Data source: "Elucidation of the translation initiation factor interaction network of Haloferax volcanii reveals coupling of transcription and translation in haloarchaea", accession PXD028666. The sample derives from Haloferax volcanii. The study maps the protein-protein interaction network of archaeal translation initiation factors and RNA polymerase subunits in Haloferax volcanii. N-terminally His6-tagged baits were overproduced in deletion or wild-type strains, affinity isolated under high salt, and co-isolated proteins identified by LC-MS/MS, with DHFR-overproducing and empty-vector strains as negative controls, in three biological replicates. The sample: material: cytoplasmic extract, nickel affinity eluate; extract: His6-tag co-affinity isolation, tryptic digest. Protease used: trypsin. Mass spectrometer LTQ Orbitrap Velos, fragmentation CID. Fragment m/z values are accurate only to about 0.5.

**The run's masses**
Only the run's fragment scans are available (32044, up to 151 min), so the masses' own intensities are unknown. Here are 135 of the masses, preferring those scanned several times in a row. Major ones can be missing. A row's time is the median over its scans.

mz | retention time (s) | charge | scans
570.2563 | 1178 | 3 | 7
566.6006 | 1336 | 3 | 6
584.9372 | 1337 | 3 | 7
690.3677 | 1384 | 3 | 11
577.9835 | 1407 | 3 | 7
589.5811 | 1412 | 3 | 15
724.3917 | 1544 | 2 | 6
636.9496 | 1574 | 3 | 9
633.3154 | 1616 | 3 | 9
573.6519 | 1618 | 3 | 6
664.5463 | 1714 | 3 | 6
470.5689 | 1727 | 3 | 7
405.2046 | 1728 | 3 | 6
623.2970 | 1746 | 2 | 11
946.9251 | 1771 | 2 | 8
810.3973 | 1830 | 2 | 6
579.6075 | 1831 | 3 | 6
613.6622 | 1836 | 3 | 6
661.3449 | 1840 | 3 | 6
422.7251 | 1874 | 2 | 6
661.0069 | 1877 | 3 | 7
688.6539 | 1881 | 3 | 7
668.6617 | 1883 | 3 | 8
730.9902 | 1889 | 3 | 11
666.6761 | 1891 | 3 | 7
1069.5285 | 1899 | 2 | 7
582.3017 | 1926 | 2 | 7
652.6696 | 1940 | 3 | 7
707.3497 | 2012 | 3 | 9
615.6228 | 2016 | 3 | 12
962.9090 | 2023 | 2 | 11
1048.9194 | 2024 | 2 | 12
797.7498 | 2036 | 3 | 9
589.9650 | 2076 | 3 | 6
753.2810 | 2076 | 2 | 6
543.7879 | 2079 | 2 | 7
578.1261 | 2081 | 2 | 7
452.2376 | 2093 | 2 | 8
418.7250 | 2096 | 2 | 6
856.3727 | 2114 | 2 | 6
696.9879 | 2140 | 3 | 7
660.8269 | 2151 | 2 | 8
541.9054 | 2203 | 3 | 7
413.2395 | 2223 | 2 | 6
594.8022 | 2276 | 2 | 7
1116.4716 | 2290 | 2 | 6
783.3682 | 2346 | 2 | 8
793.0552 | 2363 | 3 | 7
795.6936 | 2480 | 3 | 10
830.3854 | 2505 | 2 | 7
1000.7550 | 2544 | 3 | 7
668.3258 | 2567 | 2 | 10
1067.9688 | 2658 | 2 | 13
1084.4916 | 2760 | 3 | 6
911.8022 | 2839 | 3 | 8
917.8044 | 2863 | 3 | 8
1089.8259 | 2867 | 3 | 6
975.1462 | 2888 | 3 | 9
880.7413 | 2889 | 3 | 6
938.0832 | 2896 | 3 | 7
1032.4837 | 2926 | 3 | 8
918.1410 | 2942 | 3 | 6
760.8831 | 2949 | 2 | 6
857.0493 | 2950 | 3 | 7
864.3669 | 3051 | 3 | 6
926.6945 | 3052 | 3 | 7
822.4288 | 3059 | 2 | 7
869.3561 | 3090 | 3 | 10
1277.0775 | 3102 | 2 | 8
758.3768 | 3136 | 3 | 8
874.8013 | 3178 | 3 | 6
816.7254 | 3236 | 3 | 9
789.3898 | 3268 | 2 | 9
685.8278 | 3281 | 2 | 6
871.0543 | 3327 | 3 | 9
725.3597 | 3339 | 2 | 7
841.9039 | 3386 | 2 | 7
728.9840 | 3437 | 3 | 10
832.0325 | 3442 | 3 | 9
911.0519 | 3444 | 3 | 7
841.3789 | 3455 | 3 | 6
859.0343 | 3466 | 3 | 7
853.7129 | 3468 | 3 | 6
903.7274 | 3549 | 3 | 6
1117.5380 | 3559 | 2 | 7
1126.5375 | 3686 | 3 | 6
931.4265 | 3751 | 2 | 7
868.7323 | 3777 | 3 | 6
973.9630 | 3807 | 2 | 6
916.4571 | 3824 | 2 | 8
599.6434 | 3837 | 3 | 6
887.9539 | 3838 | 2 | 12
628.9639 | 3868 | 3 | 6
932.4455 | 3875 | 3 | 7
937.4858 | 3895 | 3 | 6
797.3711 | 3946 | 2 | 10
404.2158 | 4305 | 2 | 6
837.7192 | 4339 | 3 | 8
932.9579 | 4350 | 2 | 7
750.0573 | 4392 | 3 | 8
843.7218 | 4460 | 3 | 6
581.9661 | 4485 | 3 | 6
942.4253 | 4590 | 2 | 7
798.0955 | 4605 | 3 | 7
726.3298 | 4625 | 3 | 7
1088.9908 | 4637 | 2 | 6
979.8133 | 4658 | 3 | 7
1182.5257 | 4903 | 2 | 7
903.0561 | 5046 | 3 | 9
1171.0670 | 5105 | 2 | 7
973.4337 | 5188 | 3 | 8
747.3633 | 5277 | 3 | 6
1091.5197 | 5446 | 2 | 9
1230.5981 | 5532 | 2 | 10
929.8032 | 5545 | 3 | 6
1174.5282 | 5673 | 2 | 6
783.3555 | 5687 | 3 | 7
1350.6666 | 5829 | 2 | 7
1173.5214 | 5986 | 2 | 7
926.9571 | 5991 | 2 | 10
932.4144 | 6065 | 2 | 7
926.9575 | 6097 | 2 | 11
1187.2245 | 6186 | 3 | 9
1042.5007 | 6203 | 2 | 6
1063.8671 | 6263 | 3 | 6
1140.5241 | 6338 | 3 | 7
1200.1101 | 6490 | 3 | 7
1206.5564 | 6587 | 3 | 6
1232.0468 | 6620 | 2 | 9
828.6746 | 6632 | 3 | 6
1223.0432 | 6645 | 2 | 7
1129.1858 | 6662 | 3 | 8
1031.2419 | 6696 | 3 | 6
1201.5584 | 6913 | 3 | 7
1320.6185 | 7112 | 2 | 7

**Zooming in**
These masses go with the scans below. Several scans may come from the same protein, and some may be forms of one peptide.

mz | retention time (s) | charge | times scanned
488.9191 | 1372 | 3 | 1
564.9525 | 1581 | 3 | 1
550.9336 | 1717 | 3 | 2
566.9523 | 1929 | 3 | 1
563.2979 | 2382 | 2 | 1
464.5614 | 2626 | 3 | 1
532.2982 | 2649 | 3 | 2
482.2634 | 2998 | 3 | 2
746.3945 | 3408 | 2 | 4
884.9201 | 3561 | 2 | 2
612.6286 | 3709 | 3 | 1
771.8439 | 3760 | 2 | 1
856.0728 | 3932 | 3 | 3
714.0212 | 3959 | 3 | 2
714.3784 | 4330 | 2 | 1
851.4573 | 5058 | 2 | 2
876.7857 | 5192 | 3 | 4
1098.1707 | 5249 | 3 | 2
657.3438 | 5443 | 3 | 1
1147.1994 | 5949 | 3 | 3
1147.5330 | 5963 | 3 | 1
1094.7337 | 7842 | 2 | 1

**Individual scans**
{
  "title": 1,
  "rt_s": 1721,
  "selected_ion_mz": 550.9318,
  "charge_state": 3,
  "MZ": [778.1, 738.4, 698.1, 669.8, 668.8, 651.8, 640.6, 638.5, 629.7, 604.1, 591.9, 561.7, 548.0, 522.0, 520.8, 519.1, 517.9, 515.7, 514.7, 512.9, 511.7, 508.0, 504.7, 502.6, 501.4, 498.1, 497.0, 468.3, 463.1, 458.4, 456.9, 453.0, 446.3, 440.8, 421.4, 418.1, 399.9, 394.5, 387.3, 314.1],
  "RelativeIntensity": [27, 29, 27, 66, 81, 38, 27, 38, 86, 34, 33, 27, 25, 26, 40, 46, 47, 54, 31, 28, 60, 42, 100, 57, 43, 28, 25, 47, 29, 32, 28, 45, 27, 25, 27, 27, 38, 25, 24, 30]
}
Suggested sequence: unidentified

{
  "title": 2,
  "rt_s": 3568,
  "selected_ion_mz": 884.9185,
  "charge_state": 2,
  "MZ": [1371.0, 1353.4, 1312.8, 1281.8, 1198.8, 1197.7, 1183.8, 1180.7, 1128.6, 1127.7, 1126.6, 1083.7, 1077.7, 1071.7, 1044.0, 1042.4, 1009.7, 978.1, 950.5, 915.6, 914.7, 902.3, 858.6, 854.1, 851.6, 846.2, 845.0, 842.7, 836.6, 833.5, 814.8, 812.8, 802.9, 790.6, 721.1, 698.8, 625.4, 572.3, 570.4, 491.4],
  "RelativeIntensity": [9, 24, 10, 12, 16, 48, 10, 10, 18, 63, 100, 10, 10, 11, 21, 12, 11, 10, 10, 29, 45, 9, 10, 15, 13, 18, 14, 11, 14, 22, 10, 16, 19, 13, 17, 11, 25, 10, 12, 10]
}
Suggested sequence: LGSAAGDAPDPDEVEVAR
Confidence in the match: probable, 90%
Peak assignments: 572.3 (b7+); 625.4 (b8-H2O+); 721.1 (y14++); 914.7 (y8+); 915.6 (y8+ iso1); 1126.6 (y10+); 1127.7 (y10+ iso1); 1180.7 (y11-NH3+); 1197.7 (y11+); 1198.8 (y11+ iso1); 1312.8 (y12+)

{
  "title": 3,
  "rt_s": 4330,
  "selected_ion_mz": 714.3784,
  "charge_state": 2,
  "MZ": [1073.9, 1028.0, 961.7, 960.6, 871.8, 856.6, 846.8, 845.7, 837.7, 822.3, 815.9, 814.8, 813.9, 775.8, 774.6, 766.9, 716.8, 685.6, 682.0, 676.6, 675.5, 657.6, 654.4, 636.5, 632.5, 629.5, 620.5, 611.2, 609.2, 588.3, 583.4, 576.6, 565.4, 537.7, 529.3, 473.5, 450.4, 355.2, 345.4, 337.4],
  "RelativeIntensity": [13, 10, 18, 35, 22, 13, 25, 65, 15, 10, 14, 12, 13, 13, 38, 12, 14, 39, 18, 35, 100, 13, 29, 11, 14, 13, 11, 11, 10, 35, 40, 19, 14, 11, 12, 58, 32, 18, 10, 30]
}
Suggested sequence: (-17.03)-QAATLDAVSDGRLK
Confidence in the match: secure, 99%
Peak assignments: 355.2 (b4+); 450.4 (b5-H2O+); 473.5 (y4+); 537.7 (y10++); 565.4 (b6-H2O+); 583.4 (b6+); 588.3 (y5+ or y11++); 654.4 (b7+); 675.5 (y6+); 676.6 (y6+ iso1); 774.6 (y7+); 775.8 (y7+ iso1); 845.7 (y8+); 846.8 (y8+ iso1); 960.6 (y9+); 961.7 (y9+ iso1)

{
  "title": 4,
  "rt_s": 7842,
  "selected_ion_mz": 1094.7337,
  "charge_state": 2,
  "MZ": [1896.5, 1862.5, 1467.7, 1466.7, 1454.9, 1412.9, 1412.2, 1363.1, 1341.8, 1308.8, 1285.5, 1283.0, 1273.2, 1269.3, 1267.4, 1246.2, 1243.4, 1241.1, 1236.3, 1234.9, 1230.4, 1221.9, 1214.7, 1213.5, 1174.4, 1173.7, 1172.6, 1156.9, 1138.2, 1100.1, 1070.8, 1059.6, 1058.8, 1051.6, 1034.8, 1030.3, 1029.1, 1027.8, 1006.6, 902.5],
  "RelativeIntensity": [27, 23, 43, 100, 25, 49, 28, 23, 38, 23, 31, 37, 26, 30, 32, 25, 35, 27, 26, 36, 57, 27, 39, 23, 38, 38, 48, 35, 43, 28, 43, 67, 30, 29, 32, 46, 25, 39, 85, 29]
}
Suggested sequence: no confident match

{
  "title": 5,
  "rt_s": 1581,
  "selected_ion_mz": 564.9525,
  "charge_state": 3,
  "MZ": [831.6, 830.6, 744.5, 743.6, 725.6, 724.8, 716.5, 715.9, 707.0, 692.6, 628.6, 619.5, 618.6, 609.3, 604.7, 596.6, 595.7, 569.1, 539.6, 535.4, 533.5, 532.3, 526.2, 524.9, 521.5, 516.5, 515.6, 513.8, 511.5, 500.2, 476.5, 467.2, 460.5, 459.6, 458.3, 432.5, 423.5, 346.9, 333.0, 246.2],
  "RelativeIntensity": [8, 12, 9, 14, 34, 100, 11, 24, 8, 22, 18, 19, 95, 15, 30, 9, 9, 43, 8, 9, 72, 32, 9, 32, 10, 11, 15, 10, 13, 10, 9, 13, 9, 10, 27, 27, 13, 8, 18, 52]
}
Suggested sequence: LLRGDHGNSDAVPDAR
Confidence in the match: probable, 90%
Peak assignments: 246.2 (y2+); 346.9 (b6++); 423.5 (b8-H2O++ or b4-NH3+); 432.5 (b8++); 458.3 (y4+); 533.5 (b10++); 569.1 (b11++); 618.6 (b12++); 628.6 (y6+); 692.6 (b6+); 724.8 (b14++); 743.6 (y7+); 830.6 (y8+); 831.6 (y8+ iso1)

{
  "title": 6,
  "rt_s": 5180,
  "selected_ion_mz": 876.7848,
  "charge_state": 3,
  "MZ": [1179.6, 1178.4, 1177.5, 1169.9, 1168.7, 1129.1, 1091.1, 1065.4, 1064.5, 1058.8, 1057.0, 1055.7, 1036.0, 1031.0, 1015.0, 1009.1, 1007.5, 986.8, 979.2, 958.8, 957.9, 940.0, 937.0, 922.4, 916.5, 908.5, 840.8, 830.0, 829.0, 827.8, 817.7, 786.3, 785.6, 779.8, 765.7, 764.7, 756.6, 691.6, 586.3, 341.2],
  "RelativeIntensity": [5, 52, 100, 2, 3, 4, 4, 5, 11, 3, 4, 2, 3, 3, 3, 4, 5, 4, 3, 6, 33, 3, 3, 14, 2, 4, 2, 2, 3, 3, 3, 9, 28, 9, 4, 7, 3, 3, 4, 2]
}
Suggested sequence: FKPENVAEGEFPLVGTPEQVRER
Confidence in the match: probable, 90%
Peak assignments: 764.7 (y13++); 779.8 (b14++); 786.3 (b7+); 922.4 (y16++); 957.9 (y17++); 1064.5 (y19++); 1177.5 (y21++)

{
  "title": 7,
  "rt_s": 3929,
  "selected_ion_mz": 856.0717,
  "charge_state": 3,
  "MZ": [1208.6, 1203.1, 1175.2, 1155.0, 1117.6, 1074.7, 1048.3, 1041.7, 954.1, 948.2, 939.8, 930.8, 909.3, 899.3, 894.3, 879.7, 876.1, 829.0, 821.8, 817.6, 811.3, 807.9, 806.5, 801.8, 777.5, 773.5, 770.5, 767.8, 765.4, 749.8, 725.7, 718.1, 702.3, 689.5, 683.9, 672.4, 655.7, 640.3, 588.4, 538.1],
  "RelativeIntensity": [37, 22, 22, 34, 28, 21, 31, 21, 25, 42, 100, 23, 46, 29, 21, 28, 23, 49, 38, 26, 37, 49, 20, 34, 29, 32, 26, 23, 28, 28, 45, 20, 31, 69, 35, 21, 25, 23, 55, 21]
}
Suggested sequence: AAVGDAERPPVEDAALDAETPGDGSR
Confidence in the match: uncertain, 60%
Not ruled out: anything else [uncertain, 40%]
Peak assignments: 588.4 (y6+); 672.4 (y7-NH3+); 689.5 (y7+); 725.7 (b15++); 770.5 (b8+); 801.8 (y16++); 899.3 (y18++); 930.8 (b19-H2O++); 939.8 (b19++); 1041.7 (y20++); 1117.6 (y11+)

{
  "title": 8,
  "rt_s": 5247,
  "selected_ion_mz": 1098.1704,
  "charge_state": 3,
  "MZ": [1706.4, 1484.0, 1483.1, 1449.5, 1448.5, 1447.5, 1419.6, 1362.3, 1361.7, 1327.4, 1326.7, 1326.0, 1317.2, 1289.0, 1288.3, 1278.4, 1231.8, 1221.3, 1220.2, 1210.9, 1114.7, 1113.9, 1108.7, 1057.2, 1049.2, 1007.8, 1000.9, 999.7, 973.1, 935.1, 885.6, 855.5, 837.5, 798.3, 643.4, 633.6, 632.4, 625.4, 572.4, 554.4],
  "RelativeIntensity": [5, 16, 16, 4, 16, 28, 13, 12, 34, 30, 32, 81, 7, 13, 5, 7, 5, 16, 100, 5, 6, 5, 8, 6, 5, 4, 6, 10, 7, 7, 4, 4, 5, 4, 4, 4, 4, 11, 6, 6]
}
Suggested sequence: LGSAAGDAPDPDEVEVARGAPETPGWDAVRDDG
Confidence in the match: probable, 90%
Peak assignments: 572.4 (b7+); 625.4 (b8-H2O+); 632.4 (y6+); 643.4 (b8+); 855.5 (b10+); 885.6 (y17++); 935.1 (y18++); 999.7 (y19++); 1049.2 (y20++); 1113.9 (y21++); 1326.0 (y25++); 1447.5 (y28++); 1483.1 (y29++)

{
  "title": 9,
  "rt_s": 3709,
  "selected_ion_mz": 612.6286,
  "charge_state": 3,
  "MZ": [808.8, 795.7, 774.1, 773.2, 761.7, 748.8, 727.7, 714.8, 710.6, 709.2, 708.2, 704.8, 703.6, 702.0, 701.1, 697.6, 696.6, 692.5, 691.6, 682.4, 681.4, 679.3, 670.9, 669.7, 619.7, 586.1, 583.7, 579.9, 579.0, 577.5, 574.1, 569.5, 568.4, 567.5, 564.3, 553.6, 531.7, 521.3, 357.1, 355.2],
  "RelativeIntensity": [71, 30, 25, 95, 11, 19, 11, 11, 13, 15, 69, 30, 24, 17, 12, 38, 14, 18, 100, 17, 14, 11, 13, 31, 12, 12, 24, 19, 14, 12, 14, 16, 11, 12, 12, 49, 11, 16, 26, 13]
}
Suggested sequence: GYAYFEPNVRGSAGYGK
Confidence in the match: probable, 90%
Peak assignments: 521.3 (b9++); 553.6 (y11++); 564.3 (y6-H2O+); 691.6 (y13++); 773.2 (y14++); 808.8 (y15++)

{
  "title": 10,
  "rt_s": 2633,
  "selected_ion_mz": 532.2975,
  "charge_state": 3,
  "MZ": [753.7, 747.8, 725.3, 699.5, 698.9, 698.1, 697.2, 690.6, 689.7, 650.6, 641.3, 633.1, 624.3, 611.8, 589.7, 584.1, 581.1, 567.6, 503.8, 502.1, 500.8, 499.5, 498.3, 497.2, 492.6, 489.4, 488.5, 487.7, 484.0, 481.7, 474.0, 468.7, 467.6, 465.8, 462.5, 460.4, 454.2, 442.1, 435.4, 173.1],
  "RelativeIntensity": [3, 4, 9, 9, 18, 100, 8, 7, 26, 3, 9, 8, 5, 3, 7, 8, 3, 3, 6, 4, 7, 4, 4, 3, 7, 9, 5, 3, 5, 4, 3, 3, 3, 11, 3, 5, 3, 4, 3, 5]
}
Suggested sequence: TVNNHFRNPALLAK
Confidence in the match: secure, 99%
Peak assignments: 173.1 (a2+); 435.4 (b7++); 465.8 (y12+++); 498.3 (y5-NH3+); 584.1 (y10++); 633.1 (b11++); 641.3 (y11++); 689.7 (b12++); 698.1 (y12++); 725.3 (b13++)

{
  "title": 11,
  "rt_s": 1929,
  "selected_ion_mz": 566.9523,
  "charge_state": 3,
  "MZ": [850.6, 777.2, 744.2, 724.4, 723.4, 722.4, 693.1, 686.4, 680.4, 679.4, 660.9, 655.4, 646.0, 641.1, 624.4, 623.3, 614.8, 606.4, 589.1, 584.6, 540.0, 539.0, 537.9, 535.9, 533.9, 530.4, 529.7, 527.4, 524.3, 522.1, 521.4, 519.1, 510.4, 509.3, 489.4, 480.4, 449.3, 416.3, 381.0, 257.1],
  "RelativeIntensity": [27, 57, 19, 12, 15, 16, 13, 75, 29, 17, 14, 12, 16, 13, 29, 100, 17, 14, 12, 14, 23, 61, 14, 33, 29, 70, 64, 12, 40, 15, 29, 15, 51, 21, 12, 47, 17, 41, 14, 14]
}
Suggested sequence: GHPVGATGTAQVVEM(+15.99)TK
Confidence in the match: probable, 90%
Peak assignments: 416.3 (b10-H2O++); 480.4 (b11-H2O++); 489.4 (b11++); 524.3 (y4+); 539.0 (b12++); 623.3 (y5+); 624.4 (y5+ iso1); 722.4 (y6+); 777.2 (b16++); 850.6 (y7+)

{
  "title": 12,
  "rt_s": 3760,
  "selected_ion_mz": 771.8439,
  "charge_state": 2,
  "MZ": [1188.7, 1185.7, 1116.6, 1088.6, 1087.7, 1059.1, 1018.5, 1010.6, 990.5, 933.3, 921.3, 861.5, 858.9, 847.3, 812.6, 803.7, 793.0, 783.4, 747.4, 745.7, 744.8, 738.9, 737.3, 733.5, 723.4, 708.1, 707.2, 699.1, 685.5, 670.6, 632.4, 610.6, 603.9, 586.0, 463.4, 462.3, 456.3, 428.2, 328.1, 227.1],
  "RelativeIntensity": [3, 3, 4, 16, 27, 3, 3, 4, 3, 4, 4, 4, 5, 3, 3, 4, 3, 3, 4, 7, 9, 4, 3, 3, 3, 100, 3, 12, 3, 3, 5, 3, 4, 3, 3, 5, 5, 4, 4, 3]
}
Suggested sequence: GAPETPGWDAVRDDG
Confidence in the match: secure, 99%
Peak assignments: 456.3 (b5+); 462.3 (y4+); 632.4 (y6+); 699.1 (y13-H2O++); 708.1 (y13++); 747.4 (y7+); 990.5 (y9+); 1087.7 (y10+); 1088.6 (y10+ iso1); 1188.7 (y11+)

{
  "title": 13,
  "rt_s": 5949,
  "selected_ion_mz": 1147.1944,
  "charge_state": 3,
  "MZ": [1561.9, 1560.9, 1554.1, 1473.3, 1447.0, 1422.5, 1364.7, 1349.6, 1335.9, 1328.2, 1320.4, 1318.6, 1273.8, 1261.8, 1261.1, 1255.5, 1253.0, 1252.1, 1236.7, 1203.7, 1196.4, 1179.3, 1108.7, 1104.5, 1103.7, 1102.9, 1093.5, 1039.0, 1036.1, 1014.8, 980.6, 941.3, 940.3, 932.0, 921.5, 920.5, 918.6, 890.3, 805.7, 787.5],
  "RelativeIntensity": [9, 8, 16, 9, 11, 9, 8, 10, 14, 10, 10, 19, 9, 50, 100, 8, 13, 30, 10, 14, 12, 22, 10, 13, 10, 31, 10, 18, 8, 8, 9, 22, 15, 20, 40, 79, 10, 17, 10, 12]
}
Suggested sequence: VHLFDTATGEAISHGIETPVQTSGAPGTEAESDD
Confidence in the match: uncertain, 60%
Not ruled out: anything else [uncertain, 40%]
Peak assignments: 890.3 (b17++); 920.5 (y9+); 921.5 (y9+ iso1); 1039.0 (b20++); 1102.9 (b21++ or b33+++); 1236.7 (y13+); 1255.5 (b12+); 1261.1 (b25++); 1560.9 (y16+); 1561.9 (y16+ iso1)

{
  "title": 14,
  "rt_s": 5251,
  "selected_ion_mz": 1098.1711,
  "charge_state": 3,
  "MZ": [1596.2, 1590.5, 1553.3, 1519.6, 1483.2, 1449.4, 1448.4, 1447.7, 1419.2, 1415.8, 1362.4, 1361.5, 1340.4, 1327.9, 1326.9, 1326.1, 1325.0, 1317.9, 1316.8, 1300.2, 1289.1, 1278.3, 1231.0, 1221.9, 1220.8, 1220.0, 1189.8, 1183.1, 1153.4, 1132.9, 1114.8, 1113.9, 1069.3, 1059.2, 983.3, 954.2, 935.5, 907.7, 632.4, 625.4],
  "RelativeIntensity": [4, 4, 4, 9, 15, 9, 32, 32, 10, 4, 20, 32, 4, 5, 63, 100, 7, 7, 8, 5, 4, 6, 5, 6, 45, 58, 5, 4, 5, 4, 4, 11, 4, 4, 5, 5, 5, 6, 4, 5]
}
Suggested sequence: LGSAAGDAPDPDEVEVARGAPETPGWDAVRDDG
Confidence in the match: uncertain, 60%
Not ruled out: anything else [uncertain, 40%]
Peak assignments: 625.4 (b8-H2O+); 632.4 (y6+); 1113.9 (y21++); 1220.0 (y23++); 1316.8 (y25-H2O++); 1361.5 (y26++); 1590.5 (y32++)

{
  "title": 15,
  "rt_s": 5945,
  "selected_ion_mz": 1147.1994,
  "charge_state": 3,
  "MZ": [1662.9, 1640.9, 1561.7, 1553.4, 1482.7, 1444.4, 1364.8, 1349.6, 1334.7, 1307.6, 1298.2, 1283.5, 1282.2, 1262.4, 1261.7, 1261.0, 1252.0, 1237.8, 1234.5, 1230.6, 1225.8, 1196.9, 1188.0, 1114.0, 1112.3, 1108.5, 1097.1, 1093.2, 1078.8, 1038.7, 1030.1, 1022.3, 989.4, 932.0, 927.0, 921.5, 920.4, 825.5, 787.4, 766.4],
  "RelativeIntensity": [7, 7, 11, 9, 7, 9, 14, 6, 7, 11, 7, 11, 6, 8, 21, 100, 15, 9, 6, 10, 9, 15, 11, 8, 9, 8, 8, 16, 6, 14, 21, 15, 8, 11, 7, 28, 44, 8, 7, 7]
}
Suggested sequence: VHLFDTATGEAISHGIETPVQTSGAPGTEAESDD
Confidence in the match: uncertain, 60%
Not ruled out: anything else [uncertain, 40%]
Peak assignments: 825.5 (b16++); 920.4 (y9+); 921.5 (y9+ iso1); 989.4 (b19++); 1038.7 (b20++); 1093.2 (y22++); 1188.0 (b23-NH3++ or b23-H2O++); 1196.9 (b23++); 1252.0 (b25-H2O++ or b25-NH3++); 1261.0 (b25++)

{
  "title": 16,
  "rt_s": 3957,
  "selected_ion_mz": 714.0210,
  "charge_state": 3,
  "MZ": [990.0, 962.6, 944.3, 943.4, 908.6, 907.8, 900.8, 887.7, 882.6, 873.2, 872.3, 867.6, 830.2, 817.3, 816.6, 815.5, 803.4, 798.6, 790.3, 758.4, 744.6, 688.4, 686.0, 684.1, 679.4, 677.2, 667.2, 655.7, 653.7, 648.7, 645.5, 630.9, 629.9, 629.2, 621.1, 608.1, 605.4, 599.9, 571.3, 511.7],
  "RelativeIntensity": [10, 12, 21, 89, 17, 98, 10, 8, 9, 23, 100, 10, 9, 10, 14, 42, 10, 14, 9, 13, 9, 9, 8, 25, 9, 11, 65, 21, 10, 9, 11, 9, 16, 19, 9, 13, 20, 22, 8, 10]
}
Suggested sequence: AALAALDDEEHVEKSVESAR
Confidence in the match: probable, 90%
Peak assignments: 571.3 (y10++); 790.3 (b15++); 815.5 (y14++); 872.3 (y15++); 887.7 (y8-H2O+); 907.8 (y16++); 943.4 (y17++)

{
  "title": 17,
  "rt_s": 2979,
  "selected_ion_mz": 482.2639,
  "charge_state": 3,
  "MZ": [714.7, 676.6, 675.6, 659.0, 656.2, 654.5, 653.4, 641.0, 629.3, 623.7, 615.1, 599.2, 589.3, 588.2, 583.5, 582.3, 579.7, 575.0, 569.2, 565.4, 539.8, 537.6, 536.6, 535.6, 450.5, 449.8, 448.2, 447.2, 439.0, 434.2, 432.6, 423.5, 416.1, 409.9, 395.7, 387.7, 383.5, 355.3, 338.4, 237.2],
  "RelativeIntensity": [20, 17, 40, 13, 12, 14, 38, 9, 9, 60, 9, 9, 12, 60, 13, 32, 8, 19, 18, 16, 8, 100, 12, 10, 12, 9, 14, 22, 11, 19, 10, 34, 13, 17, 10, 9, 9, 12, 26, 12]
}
Suggested sequence: QAATLDAVSDGRLK
Confidence in the match: secure, 99%
Peak assignments: 237.2 (y4++); 387.7 (y7++); 416.1 (y3+); 423.5 (y8++); 537.6 (y10++); 588.2 (y5+); 589.3 (y5+ iso1); 623.7 (y12++); 659.0 (y13++); 675.6 (y6+); 676.6 (y6+ iso1)

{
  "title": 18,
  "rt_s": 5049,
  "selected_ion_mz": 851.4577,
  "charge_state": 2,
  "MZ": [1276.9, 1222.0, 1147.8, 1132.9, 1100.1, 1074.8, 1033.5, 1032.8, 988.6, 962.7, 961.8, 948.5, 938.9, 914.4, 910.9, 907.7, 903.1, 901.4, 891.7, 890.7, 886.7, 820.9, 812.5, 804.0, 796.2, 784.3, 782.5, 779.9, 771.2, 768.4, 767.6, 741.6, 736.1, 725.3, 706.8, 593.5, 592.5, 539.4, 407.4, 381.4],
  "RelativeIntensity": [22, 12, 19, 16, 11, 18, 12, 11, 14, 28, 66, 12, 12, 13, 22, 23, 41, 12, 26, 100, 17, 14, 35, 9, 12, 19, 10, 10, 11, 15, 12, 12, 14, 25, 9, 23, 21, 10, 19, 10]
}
Suggested sequence: AVAAIEDAAPTVSVYPK
Confidence in the match: probable, 90%
Peak assignments: 407.4 (y3+); 593.5 (y5+); 741.6 (b8+); 812.5 (b9+); 890.7 (y8+); 961.8 (y9+); 962.7 (y9+ iso1); 1032.8 (y10+); 1147.8 (y11+); 1276.9 (y12+)

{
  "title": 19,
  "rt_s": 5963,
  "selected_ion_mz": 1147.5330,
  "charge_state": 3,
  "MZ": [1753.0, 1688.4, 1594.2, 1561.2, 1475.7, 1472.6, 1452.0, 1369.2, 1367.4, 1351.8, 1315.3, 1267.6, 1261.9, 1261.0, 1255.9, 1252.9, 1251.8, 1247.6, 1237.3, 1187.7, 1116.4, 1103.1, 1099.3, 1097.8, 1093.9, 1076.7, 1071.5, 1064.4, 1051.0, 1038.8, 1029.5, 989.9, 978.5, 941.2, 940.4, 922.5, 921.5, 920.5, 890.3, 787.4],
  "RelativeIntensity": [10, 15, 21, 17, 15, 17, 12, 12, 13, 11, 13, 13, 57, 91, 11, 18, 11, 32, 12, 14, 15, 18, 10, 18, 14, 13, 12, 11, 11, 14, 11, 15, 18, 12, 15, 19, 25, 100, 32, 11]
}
Suggested sequence: VHLFDTATGEAISHGIETPVQTSGAPGTEAESDD isolated at M+1
Confidence in the match: uncertain, 50%
Not ruled out: VHLFDTATGEAISHGIETPVQ(+0.98)TSGAPGTEAESDD [outside chance, 5%]; anything else [uncertain, 45%]
Peak assignments for the leading candidate: 890.3 (b17++); 920.5 (y9+); 921.5 (y9+ iso1); 940.4 (b18++); 1038.8 (b20++); 1071.5 (b10+); 1187.7 (b23-H2O++); 1251.8 (b25-H2O++); 1261.0 (b25++); 1472.6 (y30++)

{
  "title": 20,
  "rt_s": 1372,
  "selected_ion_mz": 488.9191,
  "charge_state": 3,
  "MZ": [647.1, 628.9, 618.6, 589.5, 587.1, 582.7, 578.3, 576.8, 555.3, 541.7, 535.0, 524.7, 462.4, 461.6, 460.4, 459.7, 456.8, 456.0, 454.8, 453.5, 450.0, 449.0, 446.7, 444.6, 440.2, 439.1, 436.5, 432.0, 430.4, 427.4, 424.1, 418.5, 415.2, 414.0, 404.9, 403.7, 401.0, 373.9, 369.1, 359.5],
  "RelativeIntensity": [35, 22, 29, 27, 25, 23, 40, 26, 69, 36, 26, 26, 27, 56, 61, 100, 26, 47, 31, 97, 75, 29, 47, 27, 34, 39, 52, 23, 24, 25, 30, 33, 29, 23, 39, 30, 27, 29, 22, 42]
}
Suggested sequence: LRNYDKEEIER
Confidence in the match: outside chance, 30%
Not ruled out: anything else [favoured, 70%]
Peak assignments: 459.7 (y7++); 524.7 (b8++); 541.7 (y8++)

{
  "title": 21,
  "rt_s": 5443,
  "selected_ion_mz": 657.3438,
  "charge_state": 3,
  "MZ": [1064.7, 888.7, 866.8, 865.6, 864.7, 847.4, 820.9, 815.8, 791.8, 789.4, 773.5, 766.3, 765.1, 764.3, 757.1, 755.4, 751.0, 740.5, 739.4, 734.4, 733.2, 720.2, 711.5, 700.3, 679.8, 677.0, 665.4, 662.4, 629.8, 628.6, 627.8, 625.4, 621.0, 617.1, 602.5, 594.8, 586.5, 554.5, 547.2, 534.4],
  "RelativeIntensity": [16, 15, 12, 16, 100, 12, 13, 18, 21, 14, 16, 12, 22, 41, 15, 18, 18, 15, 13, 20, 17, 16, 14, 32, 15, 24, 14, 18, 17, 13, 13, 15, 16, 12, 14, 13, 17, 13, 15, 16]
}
Suggested sequence: ELSLEVKPADPEQYVPR
Confidence in the match: secure, 99%
Peak assignments: 534.4 (y4+); 554.5 (b5-H2O+); 586.5 (y10++); 662.4 (y5+); 700.3 (y12++); 764.3 (y13++); 864.7 (y15++); 888.7 (y7+)

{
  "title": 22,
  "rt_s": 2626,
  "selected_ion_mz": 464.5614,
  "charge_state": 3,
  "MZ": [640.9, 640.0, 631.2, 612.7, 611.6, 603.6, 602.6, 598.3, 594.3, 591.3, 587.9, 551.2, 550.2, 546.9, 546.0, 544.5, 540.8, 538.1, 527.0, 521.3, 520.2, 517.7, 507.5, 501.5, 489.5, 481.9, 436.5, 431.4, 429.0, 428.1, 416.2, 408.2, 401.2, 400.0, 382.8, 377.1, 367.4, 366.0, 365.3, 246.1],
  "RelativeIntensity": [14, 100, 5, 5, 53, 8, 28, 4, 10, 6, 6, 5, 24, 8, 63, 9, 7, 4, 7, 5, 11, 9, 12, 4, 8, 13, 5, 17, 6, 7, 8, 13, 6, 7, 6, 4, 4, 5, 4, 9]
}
Suggested sequence: LGMGAGWKESEAR
Confidence in the match: probable, 85%
Not ruled out: anything else [outside chance, 15%]
Peak assignments: 246.1 (y2+); 408.2 (y11+++); 481.9 (y8++); 517.7 (y9++); 546.0 (y10++); 591.3 (y5+); 611.6 (y11++); 640.0 (y12++)

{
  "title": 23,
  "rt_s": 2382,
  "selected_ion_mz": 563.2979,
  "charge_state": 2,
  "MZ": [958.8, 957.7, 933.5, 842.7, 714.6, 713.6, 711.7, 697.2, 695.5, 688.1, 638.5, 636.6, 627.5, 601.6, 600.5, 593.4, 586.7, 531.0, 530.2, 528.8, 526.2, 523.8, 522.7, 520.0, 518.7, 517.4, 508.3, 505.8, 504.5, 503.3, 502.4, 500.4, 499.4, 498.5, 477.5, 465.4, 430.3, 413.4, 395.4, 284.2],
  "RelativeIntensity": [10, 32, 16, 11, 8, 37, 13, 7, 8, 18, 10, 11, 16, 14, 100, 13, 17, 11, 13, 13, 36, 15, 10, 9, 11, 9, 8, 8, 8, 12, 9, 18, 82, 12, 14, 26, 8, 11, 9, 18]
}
Suggested sequence: PADELTPVQR
Confidence in the match: secure, 99%
Peak assignments: 284.2 (b3+); 395.4 (b4-H2O+); 413.4 (b4+); 499.4 (y4+); 500.4 (y4+ iso1); 508.3 (b5-H2O+); 600.5 (y5+); 601.6 (y5+ iso1); 627.5 (b6+); 713.6 (y6+); 714.6 (y6+ iso1); 842.7 (y7+); 957.7 (y8+); 958.8 (y8+ iso1)

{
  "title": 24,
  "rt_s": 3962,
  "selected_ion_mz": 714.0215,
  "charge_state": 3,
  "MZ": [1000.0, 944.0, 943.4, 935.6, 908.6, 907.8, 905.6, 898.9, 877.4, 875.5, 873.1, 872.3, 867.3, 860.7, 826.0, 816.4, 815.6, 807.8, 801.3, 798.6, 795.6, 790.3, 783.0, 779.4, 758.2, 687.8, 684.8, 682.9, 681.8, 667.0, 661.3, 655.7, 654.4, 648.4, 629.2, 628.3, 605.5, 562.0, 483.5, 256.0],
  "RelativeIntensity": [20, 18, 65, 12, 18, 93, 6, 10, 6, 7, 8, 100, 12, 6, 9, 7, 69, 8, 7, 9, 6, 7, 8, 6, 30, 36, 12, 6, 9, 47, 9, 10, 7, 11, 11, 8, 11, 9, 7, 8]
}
The same precursor as scan 16 and at about the same time. Recurring here: that scan's b15++, y14++, y15++, y16++ and y17++.
Suggested sequence: AALAALDDEEHVEKSVESAR
Confidence in the match: probable, 90%
Peak assignments: 256.0 (b3+); 605.5 (y16+++); 629.2 (y17+++); 648.4 (y6+); 667.0 (y18+++); 758.2 (y13++); 790.3 (b15++); 815.6 (y14++); 872.3 (y15++); 898.9 (y16-NH3++ or y16-H2O++); 905.6 (y8+); 907.8 (y16++); 943.4 (y17++)

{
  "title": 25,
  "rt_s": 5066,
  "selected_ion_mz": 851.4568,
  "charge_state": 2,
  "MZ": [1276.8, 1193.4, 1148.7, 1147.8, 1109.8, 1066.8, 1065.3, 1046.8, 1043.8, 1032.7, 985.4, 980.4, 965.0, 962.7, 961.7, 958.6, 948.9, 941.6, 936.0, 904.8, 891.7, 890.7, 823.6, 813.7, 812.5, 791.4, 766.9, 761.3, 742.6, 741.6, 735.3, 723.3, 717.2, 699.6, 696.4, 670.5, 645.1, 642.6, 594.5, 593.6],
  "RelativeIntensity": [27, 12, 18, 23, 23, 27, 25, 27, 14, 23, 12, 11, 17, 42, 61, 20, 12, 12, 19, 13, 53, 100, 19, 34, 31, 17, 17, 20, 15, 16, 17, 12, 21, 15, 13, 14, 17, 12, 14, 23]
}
The same precursor as scan 18 and at about the same time. The peaks in common include that scan's b8+, b9+, y5+, y8+, y9+, y10+, y11+ and y12+.
Suggested sequence: AVAAIEDAAPTVSVYPK
Confidence in the match: probable, 90%
Peak assignments: 593.6 (y5+); 642.6 (a7+); 670.5 (b7+); 741.6 (b8+); 812.5 (b9+); 890.7 (y8+); 891.7 (y8+ iso1); 961.7 (y9+); 962.7 (y9+ iso1); 1032.7 (y10+); 1109.8 (b12+); 1147.8 (y11+); 1148.7 (y11+ iso1); 1276.8 (y12+)

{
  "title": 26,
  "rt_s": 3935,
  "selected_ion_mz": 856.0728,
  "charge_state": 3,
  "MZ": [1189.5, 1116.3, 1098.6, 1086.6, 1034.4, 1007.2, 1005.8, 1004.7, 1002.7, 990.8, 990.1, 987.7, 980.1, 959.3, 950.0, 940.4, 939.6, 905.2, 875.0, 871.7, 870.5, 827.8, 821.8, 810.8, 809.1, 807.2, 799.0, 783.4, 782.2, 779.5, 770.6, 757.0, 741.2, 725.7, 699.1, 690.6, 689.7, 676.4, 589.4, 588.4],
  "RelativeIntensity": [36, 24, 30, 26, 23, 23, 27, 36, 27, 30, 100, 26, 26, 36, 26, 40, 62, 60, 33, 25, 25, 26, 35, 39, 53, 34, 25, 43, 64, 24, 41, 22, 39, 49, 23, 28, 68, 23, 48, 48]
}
Suggested sequence: AAVGDAERPPVEDAALDAETPGDGSR
Confidence in the match: uncertain, 60%
Not ruled out: anything else [uncertain, 40%]
Peak assignments: 588.4 (y6+); 689.7 (y7+); 690.6 (y7+ iso1); 725.7 (b15++); 757.0 (y22+++); 770.6 (b8+); 782.2 (b16++); 809.1 (y24+++); 875.0 (b18++); 939.6 (b19++); 990.1 (b20++); 1004.7 (y10+); 1005.8 (y10+ iso1)

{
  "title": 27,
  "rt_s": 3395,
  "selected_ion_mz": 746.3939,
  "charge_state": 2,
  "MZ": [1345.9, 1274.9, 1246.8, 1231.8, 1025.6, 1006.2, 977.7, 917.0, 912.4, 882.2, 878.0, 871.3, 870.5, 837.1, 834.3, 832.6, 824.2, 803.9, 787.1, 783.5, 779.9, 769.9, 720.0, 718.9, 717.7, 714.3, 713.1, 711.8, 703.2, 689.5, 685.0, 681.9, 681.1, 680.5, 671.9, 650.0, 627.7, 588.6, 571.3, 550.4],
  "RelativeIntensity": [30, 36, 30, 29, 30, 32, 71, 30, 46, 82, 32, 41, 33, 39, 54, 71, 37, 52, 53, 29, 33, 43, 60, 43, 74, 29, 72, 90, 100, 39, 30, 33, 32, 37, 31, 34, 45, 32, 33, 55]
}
Suggested sequence: unassigned

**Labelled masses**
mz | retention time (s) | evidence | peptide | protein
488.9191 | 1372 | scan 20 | LRNYDKEEIER (only a guess) | ABC-type D-xylose/L-arabinose transporter (A0A6C0UW08), if the peptide is right
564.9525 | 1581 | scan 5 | LLRGDHGNSDAVPDAR | Thiolase domain-containing protein (A0A8T5CDU4)
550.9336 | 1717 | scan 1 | unknown | -
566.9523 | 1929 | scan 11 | GHPVGATGTAQVVEM(+15.99)TK | Thiolase domain-containing protein (A0A8T5CDU4)
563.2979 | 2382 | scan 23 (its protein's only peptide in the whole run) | PADELTPVQR | Glycoside hydrolase family 88 protein (A0A8T5BXA3) (rests on one peptide)
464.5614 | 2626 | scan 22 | LGMGAGWKESEAR | LLM class flavin-dependent oxidoreductase (A0A8T5CBD1)
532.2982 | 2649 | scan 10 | TVNNHFRNPALLAK | LLM class flavin-dependent oxidoreductase (A0A8T5CBD1)
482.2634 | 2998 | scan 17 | QAATLDAVSDGRLK | LLM class flavin-dependent oxidoreductase (A0A8T5CBD1)
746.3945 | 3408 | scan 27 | unknown | -
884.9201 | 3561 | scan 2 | LGSAAGDAPDPDEVEVAR | YkgJ family cysteine cluster protein (A0A8T5CWE6)
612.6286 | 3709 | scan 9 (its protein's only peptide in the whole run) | GYAYFEPNVRGSAGYGK | Acyl-peptide hydrolase (A0A558G8T0) (rests on one peptide)
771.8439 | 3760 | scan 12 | GAPETPGWDAVRDDG | YkgJ family cysteine cluster protein (A0A8T5CWE6)
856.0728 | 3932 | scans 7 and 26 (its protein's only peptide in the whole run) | AAVGDAERPPVEDAALDAETPGDGSR (uncertain) | VWA domain-containing protein (A0A6C0UTJ8), if the peptide is right (rests on one peptide)
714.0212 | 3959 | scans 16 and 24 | AALAALDDEEHVEKSVESAR | hisC
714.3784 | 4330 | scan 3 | (-17.03)-QAATLDAVSDGRLK | LLM class flavin-dependent oxidoreductase (A0A8T5CBD1)
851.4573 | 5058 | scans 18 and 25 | AVAAIEDAAPTVSVYPK | hisC
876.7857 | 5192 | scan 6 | FKPENVAEGEFPLVGTPEQVRER | LLM class flavin-dependent oxidoreductase (A0A8T5CBD1)
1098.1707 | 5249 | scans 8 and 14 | LGSAAGDAPDPDEVEVARGAPETPGWDAVRDDG | YkgJ family cysteine cluster protein (A0A8T5CWE6)
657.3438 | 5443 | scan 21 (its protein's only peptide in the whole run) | ELSLEVKPADPEQYVPR | Transcription initiation factor IIB 2 (A0A558EWL2) (rests on one peptide)
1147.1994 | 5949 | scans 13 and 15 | VHLFDTATGEAISHGIETPVQTSGAPGTEAESDD (uncertain) | ABC-type D-xylose/L-arabinose transporter (A0A6C0UW08), if the peptide is right
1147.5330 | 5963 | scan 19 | VHLFDTATGEAISHGIETPVQTSGAPGTEAESDD isolated at M+1 (uncertain) | ABC-type D-xylose/L-arabinose transporter (A0A6C0UW08), if the peptide is right
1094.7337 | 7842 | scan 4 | unknown | -

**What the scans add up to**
- Scans 2, 8 and 12: 3 peptides of YkgJ family cysteine cluster protein (JK351_06085, A0A8T5CWE6). These scans cover residues 262-294 of its 294 residues. Scan 14 may belong here too.
- Scans 3, 6, 10, 17 and 22: 4 peptides of LLM class flavin-dependent oxidoreductase (JK351_03360, A0A8T5CBD1). These scans cover residues 81-121 and 258-280 of its 317 residues.
- Scans 5 and 11: 2 peptides of Thiolase domain-containing protein (JK351_13950, A0A8T5CDU4). These scans cover residues 333-365 of its 388 residues.
- Scans 16, 18, 24 and 25: 2 peptides of Histidinol-phosphate aminotransferase (hisC, P17736). These scans cover residues 48-64 and 260-279 of its 361 residues.